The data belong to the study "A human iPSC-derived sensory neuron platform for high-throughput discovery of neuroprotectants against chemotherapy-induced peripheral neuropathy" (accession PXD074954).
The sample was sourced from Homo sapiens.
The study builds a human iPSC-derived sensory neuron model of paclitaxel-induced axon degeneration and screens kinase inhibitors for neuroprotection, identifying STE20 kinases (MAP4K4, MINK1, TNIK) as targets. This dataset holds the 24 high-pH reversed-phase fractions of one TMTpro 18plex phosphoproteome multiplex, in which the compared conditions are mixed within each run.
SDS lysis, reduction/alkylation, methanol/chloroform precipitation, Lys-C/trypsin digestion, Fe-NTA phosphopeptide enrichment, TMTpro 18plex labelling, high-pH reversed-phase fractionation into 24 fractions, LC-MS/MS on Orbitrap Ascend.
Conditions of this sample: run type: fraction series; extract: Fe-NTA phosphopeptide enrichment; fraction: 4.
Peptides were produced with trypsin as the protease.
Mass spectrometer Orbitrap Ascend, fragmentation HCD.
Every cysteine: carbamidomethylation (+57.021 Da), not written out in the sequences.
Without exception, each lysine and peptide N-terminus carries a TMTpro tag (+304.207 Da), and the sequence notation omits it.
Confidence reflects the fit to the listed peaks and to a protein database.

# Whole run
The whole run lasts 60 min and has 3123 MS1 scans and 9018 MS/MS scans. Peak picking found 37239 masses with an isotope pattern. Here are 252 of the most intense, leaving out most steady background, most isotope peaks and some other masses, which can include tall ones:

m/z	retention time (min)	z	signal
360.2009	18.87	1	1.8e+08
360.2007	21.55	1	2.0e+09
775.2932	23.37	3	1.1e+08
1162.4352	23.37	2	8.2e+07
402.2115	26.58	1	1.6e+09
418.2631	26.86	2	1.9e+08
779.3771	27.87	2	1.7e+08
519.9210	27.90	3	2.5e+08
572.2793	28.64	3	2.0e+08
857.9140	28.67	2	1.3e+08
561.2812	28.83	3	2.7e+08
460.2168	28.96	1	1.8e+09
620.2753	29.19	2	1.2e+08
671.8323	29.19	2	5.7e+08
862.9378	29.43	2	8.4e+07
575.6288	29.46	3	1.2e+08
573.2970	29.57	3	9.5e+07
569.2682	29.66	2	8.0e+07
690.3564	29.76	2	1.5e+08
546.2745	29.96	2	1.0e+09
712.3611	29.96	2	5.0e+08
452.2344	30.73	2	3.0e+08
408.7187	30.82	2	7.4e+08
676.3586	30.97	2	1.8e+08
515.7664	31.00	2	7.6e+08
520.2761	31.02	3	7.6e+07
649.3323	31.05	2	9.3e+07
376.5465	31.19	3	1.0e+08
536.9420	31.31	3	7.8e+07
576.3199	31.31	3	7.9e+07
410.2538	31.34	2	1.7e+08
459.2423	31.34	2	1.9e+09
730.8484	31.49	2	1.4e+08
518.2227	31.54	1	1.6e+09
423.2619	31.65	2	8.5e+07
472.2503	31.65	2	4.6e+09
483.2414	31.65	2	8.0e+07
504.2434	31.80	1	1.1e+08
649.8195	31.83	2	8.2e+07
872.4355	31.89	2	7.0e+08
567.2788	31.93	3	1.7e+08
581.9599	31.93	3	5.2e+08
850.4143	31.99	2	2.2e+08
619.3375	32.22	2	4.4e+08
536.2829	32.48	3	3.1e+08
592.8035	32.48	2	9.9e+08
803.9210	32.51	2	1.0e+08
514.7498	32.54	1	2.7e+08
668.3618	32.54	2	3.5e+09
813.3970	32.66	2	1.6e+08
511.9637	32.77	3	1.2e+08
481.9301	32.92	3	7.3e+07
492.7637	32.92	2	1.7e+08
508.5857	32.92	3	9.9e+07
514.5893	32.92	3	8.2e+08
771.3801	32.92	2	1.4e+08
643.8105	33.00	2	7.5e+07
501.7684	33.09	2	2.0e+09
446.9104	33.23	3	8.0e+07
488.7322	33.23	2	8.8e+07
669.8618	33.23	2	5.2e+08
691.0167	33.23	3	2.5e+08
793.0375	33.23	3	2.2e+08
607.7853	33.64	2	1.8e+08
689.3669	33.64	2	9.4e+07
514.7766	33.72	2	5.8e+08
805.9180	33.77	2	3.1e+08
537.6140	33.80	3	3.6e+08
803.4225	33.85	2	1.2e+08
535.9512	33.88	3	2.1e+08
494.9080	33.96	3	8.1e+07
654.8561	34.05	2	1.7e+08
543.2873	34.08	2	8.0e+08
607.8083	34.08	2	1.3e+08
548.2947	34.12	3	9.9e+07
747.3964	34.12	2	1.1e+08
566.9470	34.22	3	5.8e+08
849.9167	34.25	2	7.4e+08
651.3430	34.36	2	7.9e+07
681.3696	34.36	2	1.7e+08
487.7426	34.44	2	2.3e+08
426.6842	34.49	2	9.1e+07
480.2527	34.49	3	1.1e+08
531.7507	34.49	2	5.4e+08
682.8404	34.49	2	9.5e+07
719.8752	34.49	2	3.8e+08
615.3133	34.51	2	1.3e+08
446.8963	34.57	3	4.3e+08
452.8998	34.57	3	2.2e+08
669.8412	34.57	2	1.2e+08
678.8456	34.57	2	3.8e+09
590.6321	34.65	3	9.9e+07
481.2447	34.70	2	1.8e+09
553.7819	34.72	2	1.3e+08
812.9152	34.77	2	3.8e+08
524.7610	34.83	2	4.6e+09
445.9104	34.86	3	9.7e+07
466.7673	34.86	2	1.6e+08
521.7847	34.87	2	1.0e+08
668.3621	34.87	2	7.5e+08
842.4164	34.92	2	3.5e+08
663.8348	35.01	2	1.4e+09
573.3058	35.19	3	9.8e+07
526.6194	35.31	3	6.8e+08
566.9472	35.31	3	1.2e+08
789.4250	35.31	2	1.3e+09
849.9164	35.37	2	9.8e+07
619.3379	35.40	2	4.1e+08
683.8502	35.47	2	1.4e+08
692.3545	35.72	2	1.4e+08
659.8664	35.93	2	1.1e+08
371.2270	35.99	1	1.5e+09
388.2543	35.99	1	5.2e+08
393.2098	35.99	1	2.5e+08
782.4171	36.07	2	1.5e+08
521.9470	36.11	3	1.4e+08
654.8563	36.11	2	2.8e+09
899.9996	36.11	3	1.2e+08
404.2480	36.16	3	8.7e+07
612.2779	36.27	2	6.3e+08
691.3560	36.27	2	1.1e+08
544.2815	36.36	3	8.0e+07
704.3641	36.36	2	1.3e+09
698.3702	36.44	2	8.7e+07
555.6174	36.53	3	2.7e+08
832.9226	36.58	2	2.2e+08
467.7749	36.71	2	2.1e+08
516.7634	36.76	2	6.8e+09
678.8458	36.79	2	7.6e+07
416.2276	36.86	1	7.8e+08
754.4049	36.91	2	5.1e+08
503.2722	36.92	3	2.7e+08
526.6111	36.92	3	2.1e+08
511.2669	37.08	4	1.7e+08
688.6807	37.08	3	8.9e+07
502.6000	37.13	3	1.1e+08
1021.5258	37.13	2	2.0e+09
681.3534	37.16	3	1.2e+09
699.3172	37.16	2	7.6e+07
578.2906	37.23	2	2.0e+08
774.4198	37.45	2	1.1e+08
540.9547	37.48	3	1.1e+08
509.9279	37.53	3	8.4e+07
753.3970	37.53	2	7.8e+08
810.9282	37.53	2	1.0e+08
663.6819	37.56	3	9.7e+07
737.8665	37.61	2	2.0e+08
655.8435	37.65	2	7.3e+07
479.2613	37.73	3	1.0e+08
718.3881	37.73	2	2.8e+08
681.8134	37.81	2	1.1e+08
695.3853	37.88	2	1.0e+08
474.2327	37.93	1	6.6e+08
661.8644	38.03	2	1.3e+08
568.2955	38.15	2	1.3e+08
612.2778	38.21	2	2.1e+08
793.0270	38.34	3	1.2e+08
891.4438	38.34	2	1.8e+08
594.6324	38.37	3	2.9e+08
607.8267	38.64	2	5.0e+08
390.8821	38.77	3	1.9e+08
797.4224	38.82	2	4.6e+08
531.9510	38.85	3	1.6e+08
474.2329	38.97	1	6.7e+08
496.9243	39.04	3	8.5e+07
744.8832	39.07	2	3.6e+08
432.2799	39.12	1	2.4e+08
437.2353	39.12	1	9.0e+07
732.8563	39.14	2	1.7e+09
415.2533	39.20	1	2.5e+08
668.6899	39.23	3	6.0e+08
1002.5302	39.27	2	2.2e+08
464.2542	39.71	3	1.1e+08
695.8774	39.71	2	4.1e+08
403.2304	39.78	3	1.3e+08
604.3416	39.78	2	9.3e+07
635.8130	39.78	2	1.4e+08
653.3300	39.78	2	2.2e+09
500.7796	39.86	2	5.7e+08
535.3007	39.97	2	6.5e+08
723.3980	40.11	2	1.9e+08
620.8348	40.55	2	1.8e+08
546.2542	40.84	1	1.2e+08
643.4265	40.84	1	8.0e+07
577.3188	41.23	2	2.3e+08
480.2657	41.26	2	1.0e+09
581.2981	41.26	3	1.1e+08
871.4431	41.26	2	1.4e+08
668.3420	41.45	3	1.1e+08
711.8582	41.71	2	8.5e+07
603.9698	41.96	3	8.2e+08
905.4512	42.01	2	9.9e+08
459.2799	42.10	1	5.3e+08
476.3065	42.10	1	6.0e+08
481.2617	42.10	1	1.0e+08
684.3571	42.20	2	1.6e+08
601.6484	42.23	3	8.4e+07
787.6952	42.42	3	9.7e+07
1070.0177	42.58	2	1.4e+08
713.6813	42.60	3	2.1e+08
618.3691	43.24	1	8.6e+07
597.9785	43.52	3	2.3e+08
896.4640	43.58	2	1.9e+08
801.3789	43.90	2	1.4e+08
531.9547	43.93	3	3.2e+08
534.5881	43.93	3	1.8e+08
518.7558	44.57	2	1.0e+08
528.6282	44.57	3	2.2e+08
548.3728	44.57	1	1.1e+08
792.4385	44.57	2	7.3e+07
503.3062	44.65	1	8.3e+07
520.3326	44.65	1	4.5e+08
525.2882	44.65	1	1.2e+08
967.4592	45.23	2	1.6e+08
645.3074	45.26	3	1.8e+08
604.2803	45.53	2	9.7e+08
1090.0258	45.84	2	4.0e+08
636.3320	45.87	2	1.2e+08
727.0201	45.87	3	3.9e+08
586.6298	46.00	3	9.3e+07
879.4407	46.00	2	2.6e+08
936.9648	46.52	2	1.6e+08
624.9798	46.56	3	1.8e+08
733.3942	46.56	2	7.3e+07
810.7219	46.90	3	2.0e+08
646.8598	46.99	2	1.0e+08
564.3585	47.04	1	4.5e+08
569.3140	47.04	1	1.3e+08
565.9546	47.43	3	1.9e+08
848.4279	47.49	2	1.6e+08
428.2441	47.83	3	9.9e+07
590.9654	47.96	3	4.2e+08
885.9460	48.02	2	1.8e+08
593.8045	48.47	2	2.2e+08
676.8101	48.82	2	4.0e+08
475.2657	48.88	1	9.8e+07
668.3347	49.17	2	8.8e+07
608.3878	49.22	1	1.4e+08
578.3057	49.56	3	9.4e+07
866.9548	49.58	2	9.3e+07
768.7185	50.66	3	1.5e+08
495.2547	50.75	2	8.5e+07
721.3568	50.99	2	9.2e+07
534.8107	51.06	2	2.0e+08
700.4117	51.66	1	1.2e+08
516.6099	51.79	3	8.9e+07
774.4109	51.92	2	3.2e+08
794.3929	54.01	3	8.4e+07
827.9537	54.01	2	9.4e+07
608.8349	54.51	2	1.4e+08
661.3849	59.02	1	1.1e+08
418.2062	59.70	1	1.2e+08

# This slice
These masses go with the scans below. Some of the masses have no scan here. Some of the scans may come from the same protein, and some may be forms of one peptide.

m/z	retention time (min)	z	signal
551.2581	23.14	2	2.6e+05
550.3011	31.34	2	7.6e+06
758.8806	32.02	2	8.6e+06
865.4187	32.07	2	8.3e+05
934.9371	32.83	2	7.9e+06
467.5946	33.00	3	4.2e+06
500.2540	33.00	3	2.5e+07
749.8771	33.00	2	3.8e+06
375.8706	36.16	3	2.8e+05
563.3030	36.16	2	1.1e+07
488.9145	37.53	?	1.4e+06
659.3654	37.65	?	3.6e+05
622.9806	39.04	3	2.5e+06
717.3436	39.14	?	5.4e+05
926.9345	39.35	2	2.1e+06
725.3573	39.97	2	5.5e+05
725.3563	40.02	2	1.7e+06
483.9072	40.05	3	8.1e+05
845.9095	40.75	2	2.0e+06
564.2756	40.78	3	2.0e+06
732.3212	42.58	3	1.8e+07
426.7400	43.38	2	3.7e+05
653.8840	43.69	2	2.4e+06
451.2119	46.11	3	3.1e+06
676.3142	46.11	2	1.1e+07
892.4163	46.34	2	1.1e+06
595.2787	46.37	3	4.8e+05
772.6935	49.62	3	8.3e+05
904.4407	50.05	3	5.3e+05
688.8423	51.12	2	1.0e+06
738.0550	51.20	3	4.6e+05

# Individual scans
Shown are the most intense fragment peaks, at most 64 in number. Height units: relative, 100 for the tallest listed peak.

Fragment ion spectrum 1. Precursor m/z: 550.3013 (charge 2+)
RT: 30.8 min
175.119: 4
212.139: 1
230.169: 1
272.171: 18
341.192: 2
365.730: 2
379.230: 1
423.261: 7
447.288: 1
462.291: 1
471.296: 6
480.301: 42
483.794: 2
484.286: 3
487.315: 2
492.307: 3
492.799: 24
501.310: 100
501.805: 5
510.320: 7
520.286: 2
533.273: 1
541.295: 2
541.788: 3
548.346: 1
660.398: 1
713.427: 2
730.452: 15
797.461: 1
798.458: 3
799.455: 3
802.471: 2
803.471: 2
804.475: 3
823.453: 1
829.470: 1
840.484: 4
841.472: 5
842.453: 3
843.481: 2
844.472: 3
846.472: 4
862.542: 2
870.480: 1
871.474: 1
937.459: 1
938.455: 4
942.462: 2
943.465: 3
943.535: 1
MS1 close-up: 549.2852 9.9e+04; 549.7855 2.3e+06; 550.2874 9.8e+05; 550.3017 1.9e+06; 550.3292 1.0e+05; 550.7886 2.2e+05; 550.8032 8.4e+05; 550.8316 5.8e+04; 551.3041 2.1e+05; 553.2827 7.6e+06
Leading candidate: not identified

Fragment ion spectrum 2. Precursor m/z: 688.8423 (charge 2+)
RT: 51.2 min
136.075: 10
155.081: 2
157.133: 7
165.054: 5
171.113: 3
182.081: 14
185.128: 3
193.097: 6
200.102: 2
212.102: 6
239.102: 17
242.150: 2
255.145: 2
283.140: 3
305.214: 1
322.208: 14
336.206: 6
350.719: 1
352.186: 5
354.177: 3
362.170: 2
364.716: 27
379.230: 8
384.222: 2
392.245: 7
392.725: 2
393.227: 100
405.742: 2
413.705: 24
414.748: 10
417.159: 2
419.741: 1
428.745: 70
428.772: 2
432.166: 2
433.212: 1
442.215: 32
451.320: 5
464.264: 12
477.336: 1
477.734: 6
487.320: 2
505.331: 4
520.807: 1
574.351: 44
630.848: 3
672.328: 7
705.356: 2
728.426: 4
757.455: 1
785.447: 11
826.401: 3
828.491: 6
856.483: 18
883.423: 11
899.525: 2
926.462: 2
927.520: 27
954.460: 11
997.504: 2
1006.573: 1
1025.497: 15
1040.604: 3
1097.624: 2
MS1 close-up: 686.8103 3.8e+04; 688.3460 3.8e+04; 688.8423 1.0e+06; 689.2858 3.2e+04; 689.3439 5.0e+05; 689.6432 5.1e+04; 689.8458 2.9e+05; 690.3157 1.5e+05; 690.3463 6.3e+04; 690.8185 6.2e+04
Leading candidate: SLS(ph)PGGAALGY (0.99)
Assigned peaks:
b3-H3PO4 574.351
b8-H3PO4 927.520
b7-H3PO4 856.483
y2 239.102
b8 1025.497
y1 182.081
b6 883.423
b6-H3PO4 785.447
b7 954.460
Y immonium 136.075
b1 392.245
b3 672.328
PGG internal 212.102
y3 352.186
b2 505.331
b5-H3PO4 728.426
PGGAA internal 354.177
b5 826.401
PGGA internal 283.140
b9-H3PO4 1040.604
GAA internal 200.102
a8 997.504
a7 926.462
ALG internal 242.150
b10-H3PO4 1097.624
y8 705.356
b2-H2O 487.320
intact tag 305.214
a2 477.336

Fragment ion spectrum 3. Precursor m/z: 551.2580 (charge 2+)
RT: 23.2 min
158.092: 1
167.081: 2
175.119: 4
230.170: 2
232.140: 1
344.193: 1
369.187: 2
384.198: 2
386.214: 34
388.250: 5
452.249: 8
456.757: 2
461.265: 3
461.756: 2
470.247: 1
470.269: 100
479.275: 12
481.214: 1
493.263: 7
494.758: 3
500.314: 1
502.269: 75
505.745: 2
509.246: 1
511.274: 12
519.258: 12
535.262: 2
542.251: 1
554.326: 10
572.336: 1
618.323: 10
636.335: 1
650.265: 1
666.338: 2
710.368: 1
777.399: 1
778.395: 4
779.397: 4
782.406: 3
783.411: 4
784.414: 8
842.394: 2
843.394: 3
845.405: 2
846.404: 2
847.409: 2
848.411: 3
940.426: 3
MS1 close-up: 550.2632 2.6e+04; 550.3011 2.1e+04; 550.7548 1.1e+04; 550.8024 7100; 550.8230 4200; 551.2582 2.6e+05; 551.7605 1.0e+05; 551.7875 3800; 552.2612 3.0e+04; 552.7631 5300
Leading candidate: M(ox)PS(ph)PGGR (0.60)
Assigned peaks:
p-H3PO4^2 502.269
y4 386.214
p-CH4SO^2 519.258
b3-H3PO4 618.323
b1 452.249
y1 175.119
y4-NH3 369.187
y6 650.265
y1-NH3 158.092
y2 232.140
p-H2O^2 542.251

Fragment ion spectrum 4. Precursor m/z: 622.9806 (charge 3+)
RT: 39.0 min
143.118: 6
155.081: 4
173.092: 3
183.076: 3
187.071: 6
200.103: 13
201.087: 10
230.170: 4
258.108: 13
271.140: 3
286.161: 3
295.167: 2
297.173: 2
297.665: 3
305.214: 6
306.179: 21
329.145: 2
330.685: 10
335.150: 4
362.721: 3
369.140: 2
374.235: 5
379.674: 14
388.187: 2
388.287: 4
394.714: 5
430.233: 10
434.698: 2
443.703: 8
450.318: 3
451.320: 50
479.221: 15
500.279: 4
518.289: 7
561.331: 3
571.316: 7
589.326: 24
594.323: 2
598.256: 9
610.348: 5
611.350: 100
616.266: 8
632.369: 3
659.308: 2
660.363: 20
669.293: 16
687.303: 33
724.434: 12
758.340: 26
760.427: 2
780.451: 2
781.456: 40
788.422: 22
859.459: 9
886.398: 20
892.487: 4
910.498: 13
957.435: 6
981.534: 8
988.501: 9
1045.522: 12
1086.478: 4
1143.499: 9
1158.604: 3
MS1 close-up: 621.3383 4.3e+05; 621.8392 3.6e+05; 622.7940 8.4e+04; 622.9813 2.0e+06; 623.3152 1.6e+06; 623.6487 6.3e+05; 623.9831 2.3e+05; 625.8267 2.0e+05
Leading candidate: S(ph)GSAAQAEGLCK (0.99)
Assigned peaks:
y2 611.350
y1 451.320
y4 781.456
b4 687.303
b5 758.340
b4-H3PO4 589.326
b6-H3PO4 788.422
y2^2 306.179
b6 886.398
b5-H3PO4 660.363
b4-H2O 669.293
AQ internal 200.103
AEG internal 258.108
y5 910.498
y3 724.434
b9-H3PO4 1045.522
AE internal 201.087
b9 1143.499
b3-H2O 598.256
b7-H3PO4 859.459
b8-H3PO4 988.501
b3 616.266
y6 981.534
b3-H3PO4 518.289
intact tag 305.214
EG internal 187.071
b7 957.435
b8 1086.478
y5-H2O 892.487
AE-H2O internal 183.076
AE-CO internal 173.092
AAQ internal 271.140
y3^2 362.721
y2-NH3^2 297.665
b10-H3PO4 1158.604
y2-NH3 594.323
QAE internal 329.145
a4 659.308

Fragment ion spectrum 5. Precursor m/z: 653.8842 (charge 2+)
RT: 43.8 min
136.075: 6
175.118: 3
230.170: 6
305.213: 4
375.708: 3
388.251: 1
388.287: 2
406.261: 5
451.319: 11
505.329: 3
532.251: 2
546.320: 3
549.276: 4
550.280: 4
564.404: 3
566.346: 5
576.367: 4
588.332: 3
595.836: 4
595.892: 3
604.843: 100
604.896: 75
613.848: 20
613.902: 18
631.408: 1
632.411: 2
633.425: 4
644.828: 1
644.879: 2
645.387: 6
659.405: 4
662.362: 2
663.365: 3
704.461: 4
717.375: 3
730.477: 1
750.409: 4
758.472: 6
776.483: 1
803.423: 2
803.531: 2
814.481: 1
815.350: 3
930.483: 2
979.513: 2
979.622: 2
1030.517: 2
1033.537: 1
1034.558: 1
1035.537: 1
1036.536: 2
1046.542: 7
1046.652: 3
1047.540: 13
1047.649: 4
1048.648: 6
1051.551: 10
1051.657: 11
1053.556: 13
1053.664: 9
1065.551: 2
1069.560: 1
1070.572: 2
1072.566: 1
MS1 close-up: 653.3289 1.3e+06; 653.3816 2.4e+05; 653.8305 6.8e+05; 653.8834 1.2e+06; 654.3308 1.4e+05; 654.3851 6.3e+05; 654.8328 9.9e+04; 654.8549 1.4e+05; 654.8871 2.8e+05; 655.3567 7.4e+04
Leading candidate: not identified

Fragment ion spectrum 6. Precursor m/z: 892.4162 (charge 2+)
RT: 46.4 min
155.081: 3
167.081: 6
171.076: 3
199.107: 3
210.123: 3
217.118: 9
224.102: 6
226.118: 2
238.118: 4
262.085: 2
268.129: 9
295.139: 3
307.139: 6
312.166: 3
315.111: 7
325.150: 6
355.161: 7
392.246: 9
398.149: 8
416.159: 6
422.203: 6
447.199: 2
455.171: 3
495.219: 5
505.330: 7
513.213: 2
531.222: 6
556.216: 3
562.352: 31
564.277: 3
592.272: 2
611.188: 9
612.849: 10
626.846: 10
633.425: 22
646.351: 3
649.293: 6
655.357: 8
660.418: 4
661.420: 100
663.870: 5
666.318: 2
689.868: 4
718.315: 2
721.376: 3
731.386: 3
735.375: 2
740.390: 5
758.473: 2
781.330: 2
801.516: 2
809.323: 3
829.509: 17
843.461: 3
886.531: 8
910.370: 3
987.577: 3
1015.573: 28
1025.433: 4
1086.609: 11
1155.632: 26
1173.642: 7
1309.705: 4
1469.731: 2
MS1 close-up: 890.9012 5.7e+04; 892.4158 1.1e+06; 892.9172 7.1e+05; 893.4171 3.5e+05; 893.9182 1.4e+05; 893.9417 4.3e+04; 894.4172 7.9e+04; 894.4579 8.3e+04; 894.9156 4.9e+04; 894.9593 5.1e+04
Leading candidate: SLGVPAGEAS(ph)PGCTP (0.98)
Assigned peaks:
b4 661.420
b3 562.352
b8 1015.573
b10-H3PO4 1155.632
a4 633.425
b6 829.509
b9 1086.609
b1 392.246
y2 217.118
b7 886.531
b2 505.330
PAGE internal 355.161
PGC internal 315.111
y4-H2O 416.159
y5 531.222
y11-H3PO4 1025.433
b12-H3PO4 1309.705
y2-H2O 199.107
PG internal 155.081
a8 987.577
CT internal 262.085
PAG internal 226.118
y5-H2O 513.213
b13-H3PO4 1469.731
b5 758.473
a6 801.516

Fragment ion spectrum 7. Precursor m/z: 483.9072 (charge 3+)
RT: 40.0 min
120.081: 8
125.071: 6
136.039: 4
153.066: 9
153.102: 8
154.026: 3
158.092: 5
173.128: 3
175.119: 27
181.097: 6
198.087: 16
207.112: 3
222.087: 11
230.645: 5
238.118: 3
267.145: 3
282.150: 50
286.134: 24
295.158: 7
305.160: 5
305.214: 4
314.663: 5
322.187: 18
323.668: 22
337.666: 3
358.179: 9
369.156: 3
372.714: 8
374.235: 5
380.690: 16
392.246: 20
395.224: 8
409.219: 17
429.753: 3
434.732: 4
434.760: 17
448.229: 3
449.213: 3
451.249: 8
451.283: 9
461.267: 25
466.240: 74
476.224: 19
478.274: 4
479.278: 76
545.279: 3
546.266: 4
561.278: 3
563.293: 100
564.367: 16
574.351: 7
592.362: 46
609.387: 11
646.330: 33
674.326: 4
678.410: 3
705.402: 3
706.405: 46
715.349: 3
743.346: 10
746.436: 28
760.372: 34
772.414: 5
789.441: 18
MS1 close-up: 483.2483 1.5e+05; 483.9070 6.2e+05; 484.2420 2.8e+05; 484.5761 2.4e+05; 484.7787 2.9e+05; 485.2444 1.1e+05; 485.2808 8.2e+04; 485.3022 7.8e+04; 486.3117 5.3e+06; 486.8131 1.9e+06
Leading candidate: SSLNT(ph)PGSFR (0.99)
Assigned peaks:
y5 563.293
b2 479.278
y4 466.240
y5^2 282.150
b4 706.405
b3 592.362
y7-H3PO4 760.372
y6-H3PO4 646.330
y1 175.119
b2-H2O 461.267
y6-H3PO4^2 323.668
b1 392.246
b5-H3PO4 789.441
y2 322.187
y3 409.219
y7-H3PO4^2 380.690
a3 564.367
a2 451.283
p-H3PO4^3 451.249
F immonium 120.081
b3-H2O 574.351
y1-NH3 158.092
y2-NH3 305.160
y5-NH3 546.266
intact tag 305.214
y4-NH3 449.213
y5-H2O 545.279
y4-H2O 448.229
a4 678.410

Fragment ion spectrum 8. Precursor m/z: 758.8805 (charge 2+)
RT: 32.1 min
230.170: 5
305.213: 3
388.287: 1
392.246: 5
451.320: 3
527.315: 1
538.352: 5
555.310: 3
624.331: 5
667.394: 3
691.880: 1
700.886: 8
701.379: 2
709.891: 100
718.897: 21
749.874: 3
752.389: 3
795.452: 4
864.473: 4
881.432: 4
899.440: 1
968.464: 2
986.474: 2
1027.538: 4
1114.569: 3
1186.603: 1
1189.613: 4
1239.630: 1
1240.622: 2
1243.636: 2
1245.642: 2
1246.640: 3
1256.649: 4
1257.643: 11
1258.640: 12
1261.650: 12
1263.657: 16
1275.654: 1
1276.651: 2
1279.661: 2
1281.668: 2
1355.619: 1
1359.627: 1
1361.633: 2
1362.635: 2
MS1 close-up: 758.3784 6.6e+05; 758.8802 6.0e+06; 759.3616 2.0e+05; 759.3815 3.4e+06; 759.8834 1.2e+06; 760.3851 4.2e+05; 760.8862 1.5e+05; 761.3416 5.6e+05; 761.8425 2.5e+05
Leading candidate: SYS(ph)QESK (0.99)
Assigned peaks:
p-H3PO4^2 709.891
y2 538.352
b3-H3PO4 624.331
b1 392.246
y6-H3PO4 1027.538
b5-H3PO4 881.432
y5-H3PO4 864.473
y4 795.452
y1 451.320
intact tag 305.213
y3 667.394
b2 555.310
p-H2O^2 749.874
b4-H3PO4 752.389
b6-H3PO4 968.464
a2 527.315

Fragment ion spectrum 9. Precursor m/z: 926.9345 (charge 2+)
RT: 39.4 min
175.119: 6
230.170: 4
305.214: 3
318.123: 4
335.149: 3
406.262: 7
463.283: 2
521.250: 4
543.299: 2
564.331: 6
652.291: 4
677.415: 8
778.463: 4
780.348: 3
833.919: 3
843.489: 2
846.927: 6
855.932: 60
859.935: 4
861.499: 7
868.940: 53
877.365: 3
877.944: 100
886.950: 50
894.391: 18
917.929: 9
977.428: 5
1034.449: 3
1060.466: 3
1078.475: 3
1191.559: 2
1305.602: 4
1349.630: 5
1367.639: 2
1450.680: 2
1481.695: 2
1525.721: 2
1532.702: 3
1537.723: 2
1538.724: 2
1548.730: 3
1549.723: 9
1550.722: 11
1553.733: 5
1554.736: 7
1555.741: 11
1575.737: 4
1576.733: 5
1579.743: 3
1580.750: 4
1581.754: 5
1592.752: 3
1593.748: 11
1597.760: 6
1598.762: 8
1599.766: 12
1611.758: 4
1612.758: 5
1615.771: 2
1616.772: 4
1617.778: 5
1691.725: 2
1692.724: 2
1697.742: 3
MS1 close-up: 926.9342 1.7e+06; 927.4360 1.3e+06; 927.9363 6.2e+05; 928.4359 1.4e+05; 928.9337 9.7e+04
Leading candidate: TGTLTT(ph)NQMSVCR (0.99)
Assigned peaks:
p-H3PO4^2 877.944
y7 894.391
p-H2O^2 917.929
b4 677.415
b6-H3PO4 861.499
b1 406.262
y1 175.119
b3 564.331
y8-H3PO4 977.428
y12-H3PO4 1349.630
y4 521.250
y2-NH3 318.123
y5 652.291
b5 778.463
y9-H3PO4 1078.475
y6 780.348
y2 335.149
intact tag 305.214
y7-NH3 877.365
y10-H3PO4 1191.559
b2 463.283

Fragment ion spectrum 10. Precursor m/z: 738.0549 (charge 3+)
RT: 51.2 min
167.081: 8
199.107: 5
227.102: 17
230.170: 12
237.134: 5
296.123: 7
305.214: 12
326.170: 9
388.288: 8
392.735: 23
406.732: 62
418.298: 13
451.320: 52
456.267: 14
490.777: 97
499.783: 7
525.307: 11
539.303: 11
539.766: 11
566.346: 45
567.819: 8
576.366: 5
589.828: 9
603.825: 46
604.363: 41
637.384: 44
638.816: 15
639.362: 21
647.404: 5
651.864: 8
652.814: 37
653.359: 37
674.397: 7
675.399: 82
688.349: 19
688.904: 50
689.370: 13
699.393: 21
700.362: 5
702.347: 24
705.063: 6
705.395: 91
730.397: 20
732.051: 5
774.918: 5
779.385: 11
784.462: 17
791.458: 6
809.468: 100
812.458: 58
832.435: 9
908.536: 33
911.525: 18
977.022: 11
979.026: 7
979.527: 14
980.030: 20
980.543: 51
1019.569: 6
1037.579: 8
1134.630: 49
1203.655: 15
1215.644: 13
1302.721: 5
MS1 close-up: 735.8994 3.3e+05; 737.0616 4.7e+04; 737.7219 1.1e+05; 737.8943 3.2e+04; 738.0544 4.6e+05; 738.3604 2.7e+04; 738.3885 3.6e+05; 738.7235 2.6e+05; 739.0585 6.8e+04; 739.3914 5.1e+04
Leading candidate: LGEAHVS(ph)PEVATADK (0.99)
Assigned peaks:
y5 809.468
b7-H3PO4^2 490.777
p-H3PO4^3 705.395
b4 675.399
b5^2 406.732
b5 812.458
y1 451.320
b7-H3PO4 980.543
y8 1134.630
b9-H3PO4^2 603.825
y2 566.346
y3 637.384
b3 604.363
b9^2 652.814
b10-H3PO4^2 653.359
y6 908.536
b10^2 702.347
b6 911.525
a5 784.462
PE internal 227.102
y9-H3PO4 1203.655
b6^2 456.267
b1 418.298
intact tag 305.214
b12-H2O^2 779.385
b7^2 539.766
b8-H3PO4^2 539.303
PEV internal 326.170
b14-H3PO4^2 832.435
y7 1037.579
y8^2 567.819
y10-H3PO4^2 651.864
y5-H2O 791.458
y7-H2O 1019.569
a4 647.404
y10-H3PO4 1302.721
a3 576.366
PE-CO internal 199.107
p-H2O^3 732.051
b13-H3PO4^2 774.918
HV internal 237.134

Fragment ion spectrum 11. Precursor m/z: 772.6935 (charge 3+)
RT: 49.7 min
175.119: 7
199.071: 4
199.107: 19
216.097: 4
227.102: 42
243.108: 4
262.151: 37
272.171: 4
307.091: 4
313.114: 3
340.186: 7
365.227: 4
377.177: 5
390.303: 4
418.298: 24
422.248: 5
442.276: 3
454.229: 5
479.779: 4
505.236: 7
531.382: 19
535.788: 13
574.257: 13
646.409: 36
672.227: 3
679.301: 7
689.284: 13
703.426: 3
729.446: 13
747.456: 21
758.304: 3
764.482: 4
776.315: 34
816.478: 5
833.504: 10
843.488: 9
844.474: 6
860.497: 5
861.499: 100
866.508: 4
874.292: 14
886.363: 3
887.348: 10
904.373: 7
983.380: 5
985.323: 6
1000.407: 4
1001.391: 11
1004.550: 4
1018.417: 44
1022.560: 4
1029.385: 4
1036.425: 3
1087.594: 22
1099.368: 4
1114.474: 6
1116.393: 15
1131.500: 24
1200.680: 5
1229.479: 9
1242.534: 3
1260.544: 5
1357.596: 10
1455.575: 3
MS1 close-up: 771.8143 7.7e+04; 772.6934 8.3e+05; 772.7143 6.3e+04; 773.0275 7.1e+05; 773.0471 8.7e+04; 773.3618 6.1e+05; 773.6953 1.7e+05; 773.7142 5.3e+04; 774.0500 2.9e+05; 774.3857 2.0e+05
Leading candidate: LLDTNPEINQSDS(ph)QDSR (0.99)
Assigned peaks:
b5 861.499
y9-H3PO4 1018.417
PE internal 227.102
y2 262.151
b3 646.409
y7-H3PO4 776.315
b1 418.298
y10-H3PO4 1131.500
b7 1087.594
b4 747.456
b2 531.382
PE-CO internal 199.107
y9 1116.393
y7 874.292
b4-H2O 729.446
y6-H3PO4 689.284
y5-H3PO4 574.257
y12-H3PO4 1357.596
a5 833.504
b5-H2O 843.488
y10 1229.479
y12-H3PO4^2 679.301
y1 175.119
y8-H3PO4 904.373
y4 505.236
PEI internal 340.186
y8-NH3 985.323
b5-NH3 844.474
y3 377.177
NPEI internal 454.229
y11-H3PO4 1260.544
b8 1200.680
a1 390.303
y9-NH3 1099.368
TN internal 216.097
NQ internal 243.108
y5 672.227
y12 1455.575

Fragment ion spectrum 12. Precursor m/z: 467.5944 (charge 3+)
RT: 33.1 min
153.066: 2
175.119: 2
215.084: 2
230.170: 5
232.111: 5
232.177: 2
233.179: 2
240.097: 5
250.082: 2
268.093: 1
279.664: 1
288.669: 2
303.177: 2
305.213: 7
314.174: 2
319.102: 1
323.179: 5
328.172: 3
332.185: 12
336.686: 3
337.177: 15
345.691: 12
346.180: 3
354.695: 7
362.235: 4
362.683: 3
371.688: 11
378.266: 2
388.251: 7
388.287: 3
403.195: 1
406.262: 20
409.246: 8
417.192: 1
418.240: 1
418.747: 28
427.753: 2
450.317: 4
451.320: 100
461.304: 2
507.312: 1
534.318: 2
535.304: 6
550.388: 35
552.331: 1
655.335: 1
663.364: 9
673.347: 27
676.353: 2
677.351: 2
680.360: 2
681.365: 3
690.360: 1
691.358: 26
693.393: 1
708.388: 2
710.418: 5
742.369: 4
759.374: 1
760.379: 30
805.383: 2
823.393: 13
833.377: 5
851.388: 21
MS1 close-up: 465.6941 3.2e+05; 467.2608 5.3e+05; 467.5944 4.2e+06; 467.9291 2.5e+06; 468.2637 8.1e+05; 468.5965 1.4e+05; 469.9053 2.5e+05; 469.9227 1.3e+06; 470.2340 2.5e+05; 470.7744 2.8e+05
Leading candidate: TES(-h2o)SCVK (0.45) / TESS(-h2o)CVK (0.45)
Assigned peaks (top candidate):
y1 451.320
y2 550.388
b4-H2O 673.347
b4 691.358
b5 851.388
b1 406.262
a5 823.393
a4 663.364
intact tag 305.213
b2 535.304
y3 710.418
b5-H2O 833.377
a1 378.266
y3-NH3 693.393
a2 507.312

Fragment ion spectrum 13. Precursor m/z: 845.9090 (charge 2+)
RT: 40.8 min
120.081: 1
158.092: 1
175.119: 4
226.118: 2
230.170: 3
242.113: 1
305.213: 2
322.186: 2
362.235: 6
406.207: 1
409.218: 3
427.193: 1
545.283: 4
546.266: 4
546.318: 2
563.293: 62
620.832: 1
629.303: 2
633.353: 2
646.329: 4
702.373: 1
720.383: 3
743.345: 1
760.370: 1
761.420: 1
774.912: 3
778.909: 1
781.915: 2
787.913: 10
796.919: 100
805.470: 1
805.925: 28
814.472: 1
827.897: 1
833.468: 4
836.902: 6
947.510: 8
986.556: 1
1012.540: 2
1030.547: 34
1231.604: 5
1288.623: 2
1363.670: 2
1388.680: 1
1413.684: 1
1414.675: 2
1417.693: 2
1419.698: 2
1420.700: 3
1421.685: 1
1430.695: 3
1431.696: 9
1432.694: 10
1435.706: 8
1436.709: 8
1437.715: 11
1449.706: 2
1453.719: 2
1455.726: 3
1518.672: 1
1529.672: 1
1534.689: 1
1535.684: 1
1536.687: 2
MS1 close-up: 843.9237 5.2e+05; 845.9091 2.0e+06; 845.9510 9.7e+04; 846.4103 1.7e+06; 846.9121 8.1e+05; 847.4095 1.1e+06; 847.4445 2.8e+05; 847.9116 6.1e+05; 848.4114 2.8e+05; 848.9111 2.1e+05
Against scan 7, this peptide measures about 241.10 Da heavier. The peaks in common include that scan's y1, y2, y3 and y5. Shifted by that mass: scan 7's b1 to 633.353 (b4 here), b2 to 720.383 (b5 here), b3 to 833.468 (b6 here), b4 to 947.510 (b7 here).
Leading candidate: GPSSSLNT(ph)PGSFR (0.99)
Assigned peaks:
p-H3PO4^2 796.919
y5 563.293
b8-H3PO4 1030.547
b7 947.510
b1 362.235
p-H2O^2 836.902
y12-H3PO4 1231.604
y1 175.119
y6-H3PO4 646.329
y5-NH3 546.266
y5-H2O 545.283
b6 833.468
y3 409.218
b5 720.383
intact tag 305.213
y2 322.186
b4 633.353
b3 546.318
y1-NH3 158.092
y7-H3PO4 760.370
F immonium 120.081
PGS internal 242.113
b5-H2O 702.373
a6 805.470

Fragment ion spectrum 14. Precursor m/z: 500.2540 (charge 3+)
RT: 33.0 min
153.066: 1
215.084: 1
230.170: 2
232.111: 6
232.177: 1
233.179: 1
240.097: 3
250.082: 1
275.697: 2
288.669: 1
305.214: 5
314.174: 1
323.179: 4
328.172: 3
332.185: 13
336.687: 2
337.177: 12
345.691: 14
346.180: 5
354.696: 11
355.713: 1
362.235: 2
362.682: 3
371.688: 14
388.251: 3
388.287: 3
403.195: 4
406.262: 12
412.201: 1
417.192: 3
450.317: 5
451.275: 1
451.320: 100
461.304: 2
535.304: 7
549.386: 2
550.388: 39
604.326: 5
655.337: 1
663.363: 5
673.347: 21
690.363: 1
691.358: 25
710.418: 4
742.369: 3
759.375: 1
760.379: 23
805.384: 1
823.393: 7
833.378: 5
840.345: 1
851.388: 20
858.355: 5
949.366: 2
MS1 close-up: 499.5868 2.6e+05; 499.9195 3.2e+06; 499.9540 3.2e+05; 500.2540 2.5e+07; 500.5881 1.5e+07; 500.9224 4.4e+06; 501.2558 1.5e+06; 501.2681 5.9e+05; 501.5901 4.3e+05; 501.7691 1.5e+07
Leading candidate: TES(ph)SCVK (0.85) / TESS(ph)CVK (0.10)
Assigned peaks (top candidate):
y1 451.320
y2 550.388
b4-H3PO4 691.358
b5-H3PO4 851.388
b1 406.262
b2 535.304
intact tag 305.214
b3-H3PO4 604.326
y3 710.418
y2^2 275.697
b5 949.366
y3^2 355.713

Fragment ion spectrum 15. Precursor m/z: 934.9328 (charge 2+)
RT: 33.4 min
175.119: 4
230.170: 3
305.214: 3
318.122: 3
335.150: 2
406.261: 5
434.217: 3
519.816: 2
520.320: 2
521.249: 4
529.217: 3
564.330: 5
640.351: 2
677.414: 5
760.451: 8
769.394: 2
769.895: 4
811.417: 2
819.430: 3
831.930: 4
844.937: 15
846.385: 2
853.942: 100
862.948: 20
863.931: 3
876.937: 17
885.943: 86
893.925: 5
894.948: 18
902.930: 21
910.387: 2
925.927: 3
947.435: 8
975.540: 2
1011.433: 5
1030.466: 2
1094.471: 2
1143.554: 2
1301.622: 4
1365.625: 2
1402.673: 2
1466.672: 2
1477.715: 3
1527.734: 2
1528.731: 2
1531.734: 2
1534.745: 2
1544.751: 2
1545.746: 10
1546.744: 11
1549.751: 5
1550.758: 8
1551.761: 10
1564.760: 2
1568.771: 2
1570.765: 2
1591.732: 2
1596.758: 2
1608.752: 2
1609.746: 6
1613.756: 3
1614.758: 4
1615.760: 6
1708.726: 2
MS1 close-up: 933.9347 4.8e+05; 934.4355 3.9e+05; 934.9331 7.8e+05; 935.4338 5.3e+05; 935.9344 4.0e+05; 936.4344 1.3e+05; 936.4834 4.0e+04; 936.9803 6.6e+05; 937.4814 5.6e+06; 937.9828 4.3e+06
Relative to scan 9, this peptide measures about 16.00 Da heavier. The peaks in common include scan 9's b1, b3, b4, y1, y2 and y4. Moved by the same mass: that scan's y7 to 910.387.
Leading candidate: TGTLT(ph)TNQM(ox)SVCR (0.98)
Assigned peaks:
p-H3PO4^2 885.943
p-CH4SO^2 902.930
b5-H3PO4 760.451
y8-CH4SO 947.435
b1 406.261
b3 564.330
y8 1011.433
b4 677.414
y1 175.119
y4 521.249
p-H2O^2 925.927
y2-NH3 318.122
intact tag 305.214
y3 434.217
y9-H3PO4 1094.471
y12-H3PO4 1365.625
y7 910.387
y7-CH4SO 846.385
y2 335.150
b12-H3PO4 1596.758
b7-H3PO4 975.540

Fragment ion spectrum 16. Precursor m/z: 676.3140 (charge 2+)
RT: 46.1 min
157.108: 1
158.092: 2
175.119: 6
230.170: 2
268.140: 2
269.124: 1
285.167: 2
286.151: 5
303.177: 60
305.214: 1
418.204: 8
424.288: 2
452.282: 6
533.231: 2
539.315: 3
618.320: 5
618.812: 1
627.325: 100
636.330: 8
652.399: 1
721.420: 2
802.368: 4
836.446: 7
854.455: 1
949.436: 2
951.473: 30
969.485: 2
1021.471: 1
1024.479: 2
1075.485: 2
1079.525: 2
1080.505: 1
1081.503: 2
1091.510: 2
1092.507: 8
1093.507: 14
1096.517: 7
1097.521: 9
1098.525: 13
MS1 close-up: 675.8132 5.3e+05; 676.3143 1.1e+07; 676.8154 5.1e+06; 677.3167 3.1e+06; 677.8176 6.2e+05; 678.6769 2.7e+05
Leading candidate: FSLS(ph)DDQR (0.99)
Assigned peaks:
p-H3PO4^2 627.325
y2 303.177
b6-H3PO4 951.473
y3 418.204
b5-H3PO4 836.446
y1 175.119
b1 452.282
y2-NH3 286.151
y7-H3PO4 802.368
b2 539.315
y2-H2O 285.167
a1 424.288
b7-H3PO4 1079.525
b4-H3PO4 721.420
y4 533.231
y1-NH3 158.092
b3 652.399
intact tag 305.214
y1-H2O 157.108

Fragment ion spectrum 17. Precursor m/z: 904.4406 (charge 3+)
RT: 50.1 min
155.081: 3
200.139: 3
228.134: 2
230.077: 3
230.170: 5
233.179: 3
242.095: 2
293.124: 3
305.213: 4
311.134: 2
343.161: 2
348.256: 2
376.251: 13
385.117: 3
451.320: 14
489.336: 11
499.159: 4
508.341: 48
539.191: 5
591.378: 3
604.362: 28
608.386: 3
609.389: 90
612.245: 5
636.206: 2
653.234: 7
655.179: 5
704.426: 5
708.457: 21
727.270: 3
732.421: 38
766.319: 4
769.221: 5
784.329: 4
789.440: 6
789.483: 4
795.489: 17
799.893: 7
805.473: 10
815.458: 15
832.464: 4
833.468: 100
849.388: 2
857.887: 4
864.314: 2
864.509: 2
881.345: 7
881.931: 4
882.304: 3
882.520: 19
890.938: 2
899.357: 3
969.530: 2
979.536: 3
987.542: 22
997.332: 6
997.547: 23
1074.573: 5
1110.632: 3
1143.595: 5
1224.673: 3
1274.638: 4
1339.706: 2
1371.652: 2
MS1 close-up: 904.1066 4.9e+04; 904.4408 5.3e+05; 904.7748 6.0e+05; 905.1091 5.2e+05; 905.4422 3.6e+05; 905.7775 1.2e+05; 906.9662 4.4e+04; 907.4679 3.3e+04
Leading candidate: ALDQTPGSS(ph)MDNLDSSVTGK (0.95)
Assigned peaks:
b5 833.468
y3 609.389
y2 508.341
b4 732.421
b3 604.362
y7 997.547
b7 987.542
y4 708.457
y6 882.520
y5 795.489
b5-H2O 815.458
y1 451.320
b1 376.251
b2 489.336
a5 805.473
PGSS(ph)MD internal 655.179
b8 1074.573
a4 704.426
b9-H3PO4 1143.595
intact tag 305.213
b10-H3PO4 1274.638
y7-H2O 979.536
DN internal 230.077
y3-H2O 591.378
y8 1110.632
NL-CO internal 200.139
PG internal 155.081
y9 1224.673
DNL internal 343.161
a1 348.256
b7-H2O 969.530
y15-H3PO4^2 890.938
NL internal 228.134
y6-H2O 864.509
y10 1339.706

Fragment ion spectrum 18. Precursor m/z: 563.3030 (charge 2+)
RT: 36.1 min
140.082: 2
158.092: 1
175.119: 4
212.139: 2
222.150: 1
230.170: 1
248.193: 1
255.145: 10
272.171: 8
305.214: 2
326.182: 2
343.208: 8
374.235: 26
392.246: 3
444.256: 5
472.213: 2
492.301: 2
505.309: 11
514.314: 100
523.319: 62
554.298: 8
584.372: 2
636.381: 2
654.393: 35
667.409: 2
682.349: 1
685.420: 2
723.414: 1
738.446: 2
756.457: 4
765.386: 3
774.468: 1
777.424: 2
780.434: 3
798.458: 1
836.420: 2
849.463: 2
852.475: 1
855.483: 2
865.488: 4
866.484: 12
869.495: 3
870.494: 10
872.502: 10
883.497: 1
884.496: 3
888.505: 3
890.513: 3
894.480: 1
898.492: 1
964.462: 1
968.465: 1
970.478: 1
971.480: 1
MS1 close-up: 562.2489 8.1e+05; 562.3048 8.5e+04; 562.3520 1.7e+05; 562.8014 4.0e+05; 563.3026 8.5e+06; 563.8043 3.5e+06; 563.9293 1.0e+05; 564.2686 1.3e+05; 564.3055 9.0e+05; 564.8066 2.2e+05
Leading candidate: S(ph)PLTAPR (0.99)
Assigned peaks:
p-H3PO4^2 514.314
y6 654.393
y2-NH3 255.145
p-H2O^2 554.298
y3 343.208
y2 272.171
y4 444.256
y1 175.119
b5-H3PO4 756.457
b4-H2O 765.386
y6-H2O 636.381
b3-H3PO4 584.372
y3-NH3 326.182
b4-H3PO4 685.420
b1 472.213
b5-H2O 836.420
intact tag 305.214
b3 682.349
y1-NH3 158.092

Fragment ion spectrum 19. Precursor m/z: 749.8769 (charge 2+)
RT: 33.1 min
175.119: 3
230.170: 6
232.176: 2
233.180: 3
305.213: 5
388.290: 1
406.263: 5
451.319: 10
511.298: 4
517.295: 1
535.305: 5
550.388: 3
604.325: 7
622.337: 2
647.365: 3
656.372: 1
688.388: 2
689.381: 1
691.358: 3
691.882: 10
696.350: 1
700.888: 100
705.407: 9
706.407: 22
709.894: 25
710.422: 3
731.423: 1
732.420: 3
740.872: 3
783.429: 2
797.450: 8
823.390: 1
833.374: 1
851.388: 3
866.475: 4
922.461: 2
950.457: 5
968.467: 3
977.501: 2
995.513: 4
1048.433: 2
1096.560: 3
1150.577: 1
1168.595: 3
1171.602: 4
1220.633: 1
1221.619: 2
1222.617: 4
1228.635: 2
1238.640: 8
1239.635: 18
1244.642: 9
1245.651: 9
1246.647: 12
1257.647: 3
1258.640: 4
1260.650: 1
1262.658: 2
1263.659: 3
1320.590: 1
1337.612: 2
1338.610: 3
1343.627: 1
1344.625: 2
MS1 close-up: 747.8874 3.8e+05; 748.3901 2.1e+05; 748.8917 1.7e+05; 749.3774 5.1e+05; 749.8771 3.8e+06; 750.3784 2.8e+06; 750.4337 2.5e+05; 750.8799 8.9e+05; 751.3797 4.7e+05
The same neutral mass as scan 14, in a different charge state and at about the same time. Shared peaks include that scan's b1, b2, y1, y2 and y3.
Leading candidate: TES(ph)SCVK (0.80) / TESS(ph)CVK (0.15)
Assigned peaks (top candidate):
p-H3PO4^2 700.888
y1 451.319
y4 797.450
b3-H3PO4 604.325
b6-H3PO4 950.457
intact tag 305.213
b2 535.305
b1 406.263
y6-H3PO4 995.513
y5-H3PO4 866.475
p-H2O^2 740.872
y2 550.388
b4-H3PO4 691.358
b5-H3PO4 851.388
y3 710.422
b6 1048.433
b2-H2O 517.295

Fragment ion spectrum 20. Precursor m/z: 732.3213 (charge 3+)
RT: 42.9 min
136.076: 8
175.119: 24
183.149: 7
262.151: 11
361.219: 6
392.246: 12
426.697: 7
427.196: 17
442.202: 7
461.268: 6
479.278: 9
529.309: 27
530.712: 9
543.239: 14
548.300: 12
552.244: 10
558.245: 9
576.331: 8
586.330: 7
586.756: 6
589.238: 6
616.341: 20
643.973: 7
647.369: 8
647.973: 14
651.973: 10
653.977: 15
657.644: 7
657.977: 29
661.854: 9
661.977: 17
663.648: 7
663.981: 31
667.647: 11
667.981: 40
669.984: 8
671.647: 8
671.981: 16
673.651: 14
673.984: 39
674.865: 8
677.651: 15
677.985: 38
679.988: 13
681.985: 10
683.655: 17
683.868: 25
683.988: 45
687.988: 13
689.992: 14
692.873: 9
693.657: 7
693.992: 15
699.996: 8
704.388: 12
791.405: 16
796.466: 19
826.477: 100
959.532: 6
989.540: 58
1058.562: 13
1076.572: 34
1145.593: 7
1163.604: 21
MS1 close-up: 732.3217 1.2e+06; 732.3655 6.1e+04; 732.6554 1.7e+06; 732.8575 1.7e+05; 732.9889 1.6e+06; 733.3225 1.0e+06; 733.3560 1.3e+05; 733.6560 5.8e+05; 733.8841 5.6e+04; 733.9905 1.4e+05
Leading candidate: unknown

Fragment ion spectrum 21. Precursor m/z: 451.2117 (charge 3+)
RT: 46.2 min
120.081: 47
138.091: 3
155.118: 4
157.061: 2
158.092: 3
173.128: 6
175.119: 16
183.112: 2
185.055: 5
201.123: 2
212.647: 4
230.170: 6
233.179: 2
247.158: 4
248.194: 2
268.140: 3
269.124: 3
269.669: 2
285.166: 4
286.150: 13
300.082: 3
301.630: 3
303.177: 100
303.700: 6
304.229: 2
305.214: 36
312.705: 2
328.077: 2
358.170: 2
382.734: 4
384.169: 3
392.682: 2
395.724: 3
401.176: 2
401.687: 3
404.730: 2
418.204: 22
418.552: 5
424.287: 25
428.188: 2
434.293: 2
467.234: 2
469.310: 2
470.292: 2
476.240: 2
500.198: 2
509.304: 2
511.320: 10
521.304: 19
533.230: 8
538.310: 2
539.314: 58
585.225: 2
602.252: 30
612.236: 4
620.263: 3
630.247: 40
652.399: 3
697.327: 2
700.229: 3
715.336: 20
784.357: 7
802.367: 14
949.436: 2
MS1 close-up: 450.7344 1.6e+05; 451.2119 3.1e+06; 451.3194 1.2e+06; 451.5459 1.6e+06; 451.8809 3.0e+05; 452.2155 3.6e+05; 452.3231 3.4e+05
The same neutral mass as scan 16, at another charge and at about the same time. Shared peaks include scan 16's b2, b3, y1, y2, y3 and y4.
Leading candidate: FSLS(ph)DDQR (0.99)
Assigned peaks:
y2 303.177
b2 539.314
F immonium 120.081
intact tag 305.214
y5-H3PO4 602.252
a1 424.287
y3 418.204
y6-H3PO4 715.336
b2-H2O 521.304
y1 175.119
y7-H3PO4 802.367
y2-NH3 286.150
a2 511.320
y4 533.230
SL-CO internal 173.128
p-H3PO4^3 418.552
y2-H2O 285.166
b3 652.399
y1-NH3 158.092
y5 700.229
y5-H3PO4^2 301.630
y7-H3PO4^2 401.687
y3-NH3 401.176
y6-H3PO4^2 358.170
SL-H2O internal 183.112
SL internal 201.123

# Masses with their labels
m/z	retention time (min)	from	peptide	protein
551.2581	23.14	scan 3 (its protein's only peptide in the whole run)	M(ox)PS(ph)PGGR (uncertain)	MPHOSPH9, if the peptide is right (rests on one peptide)
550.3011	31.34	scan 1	no label	-
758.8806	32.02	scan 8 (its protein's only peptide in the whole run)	SYS(ph)QESK	GRSF1 (rests on one peptide)
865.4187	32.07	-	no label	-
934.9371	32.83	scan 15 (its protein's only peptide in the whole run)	TGTLT(ph)TNQM(ox)SVCR	ATP2A2 (or a close relative) (rests on one peptide)
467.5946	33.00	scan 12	TES(-h2o)SCVK (site uncertain)	TRIP12
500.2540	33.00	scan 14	TES(ph)SCVK (site uncertain)	TRIP12
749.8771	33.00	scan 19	TES(ph)SCVK (site uncertain)	TRIP12
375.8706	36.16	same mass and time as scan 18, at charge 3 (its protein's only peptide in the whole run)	S(ph)PLTAPR	FAM181B (rests on one peptide)
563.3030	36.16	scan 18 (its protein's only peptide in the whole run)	S(ph)PLTAPR	FAM181B (rests on one peptide)
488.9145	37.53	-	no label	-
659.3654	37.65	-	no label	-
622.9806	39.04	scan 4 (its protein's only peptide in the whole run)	S(ph)GSAAQAEGLCK	ALG3 (rests on one peptide)
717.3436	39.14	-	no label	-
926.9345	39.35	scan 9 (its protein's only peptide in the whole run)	TGTLTT(ph)NQMSVCR	ATP2A2 (or a close relative) (rests on one peptide)
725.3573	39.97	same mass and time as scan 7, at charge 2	SSLNT(ph)PGSFR	NDE1
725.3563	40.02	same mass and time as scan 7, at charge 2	SSLNT(ph)PGSFR	NDE1
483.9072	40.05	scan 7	SSLNT(ph)PGSFR	NDE1
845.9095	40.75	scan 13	GPSSSLNT(ph)PGSFR	NDE1
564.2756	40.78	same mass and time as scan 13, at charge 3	GPSSSLNT(ph)PGSFR	NDE1
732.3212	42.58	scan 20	no label	-
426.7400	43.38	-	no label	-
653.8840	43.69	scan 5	no label	-
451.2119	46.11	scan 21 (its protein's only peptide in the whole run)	FSLS(ph)DDQR	ANKRD11 (rests on one peptide)
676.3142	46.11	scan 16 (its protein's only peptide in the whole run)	FSLS(ph)DDQR	ANKRD11 (rests on one peptide)
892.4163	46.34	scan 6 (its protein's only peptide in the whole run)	SLGVPAGEAS(ph)PGCTP	CPNE7 (rests on one peptide)
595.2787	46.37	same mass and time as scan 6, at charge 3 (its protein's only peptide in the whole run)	SLGVPAGEAS(ph)PGCTP	CPNE7 (rests on one peptide)
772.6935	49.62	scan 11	LLDTNPEINQSDS(ph)QDSR	TRIP12
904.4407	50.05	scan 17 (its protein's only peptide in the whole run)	ALDQTPGSS(ph)MDNLDSSVTGK	ROBO2 (rests on one peptide)
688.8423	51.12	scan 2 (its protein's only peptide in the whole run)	SLS(ph)PGGAALGY	RBM15 (rests on one peptide)
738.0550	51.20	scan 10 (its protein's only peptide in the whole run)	LGEAHVS(ph)PEVATADK	PHRF1 (rests on one peptide)

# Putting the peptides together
- Scans 7 and 13: 2 peptides of Nuclear distribution protein nudE homolog 1 (NDE1, Q9NXR1). These scans cover residues 221-233 of its 335 residues.
- Scans 11, 12, 14 and 19: 2 peptides of E3 ubiquitin-protein ligase TRIP12 (TRIP12, Q14669). These scans cover residues 152-158 and 1565-1581 of its 1992 residues.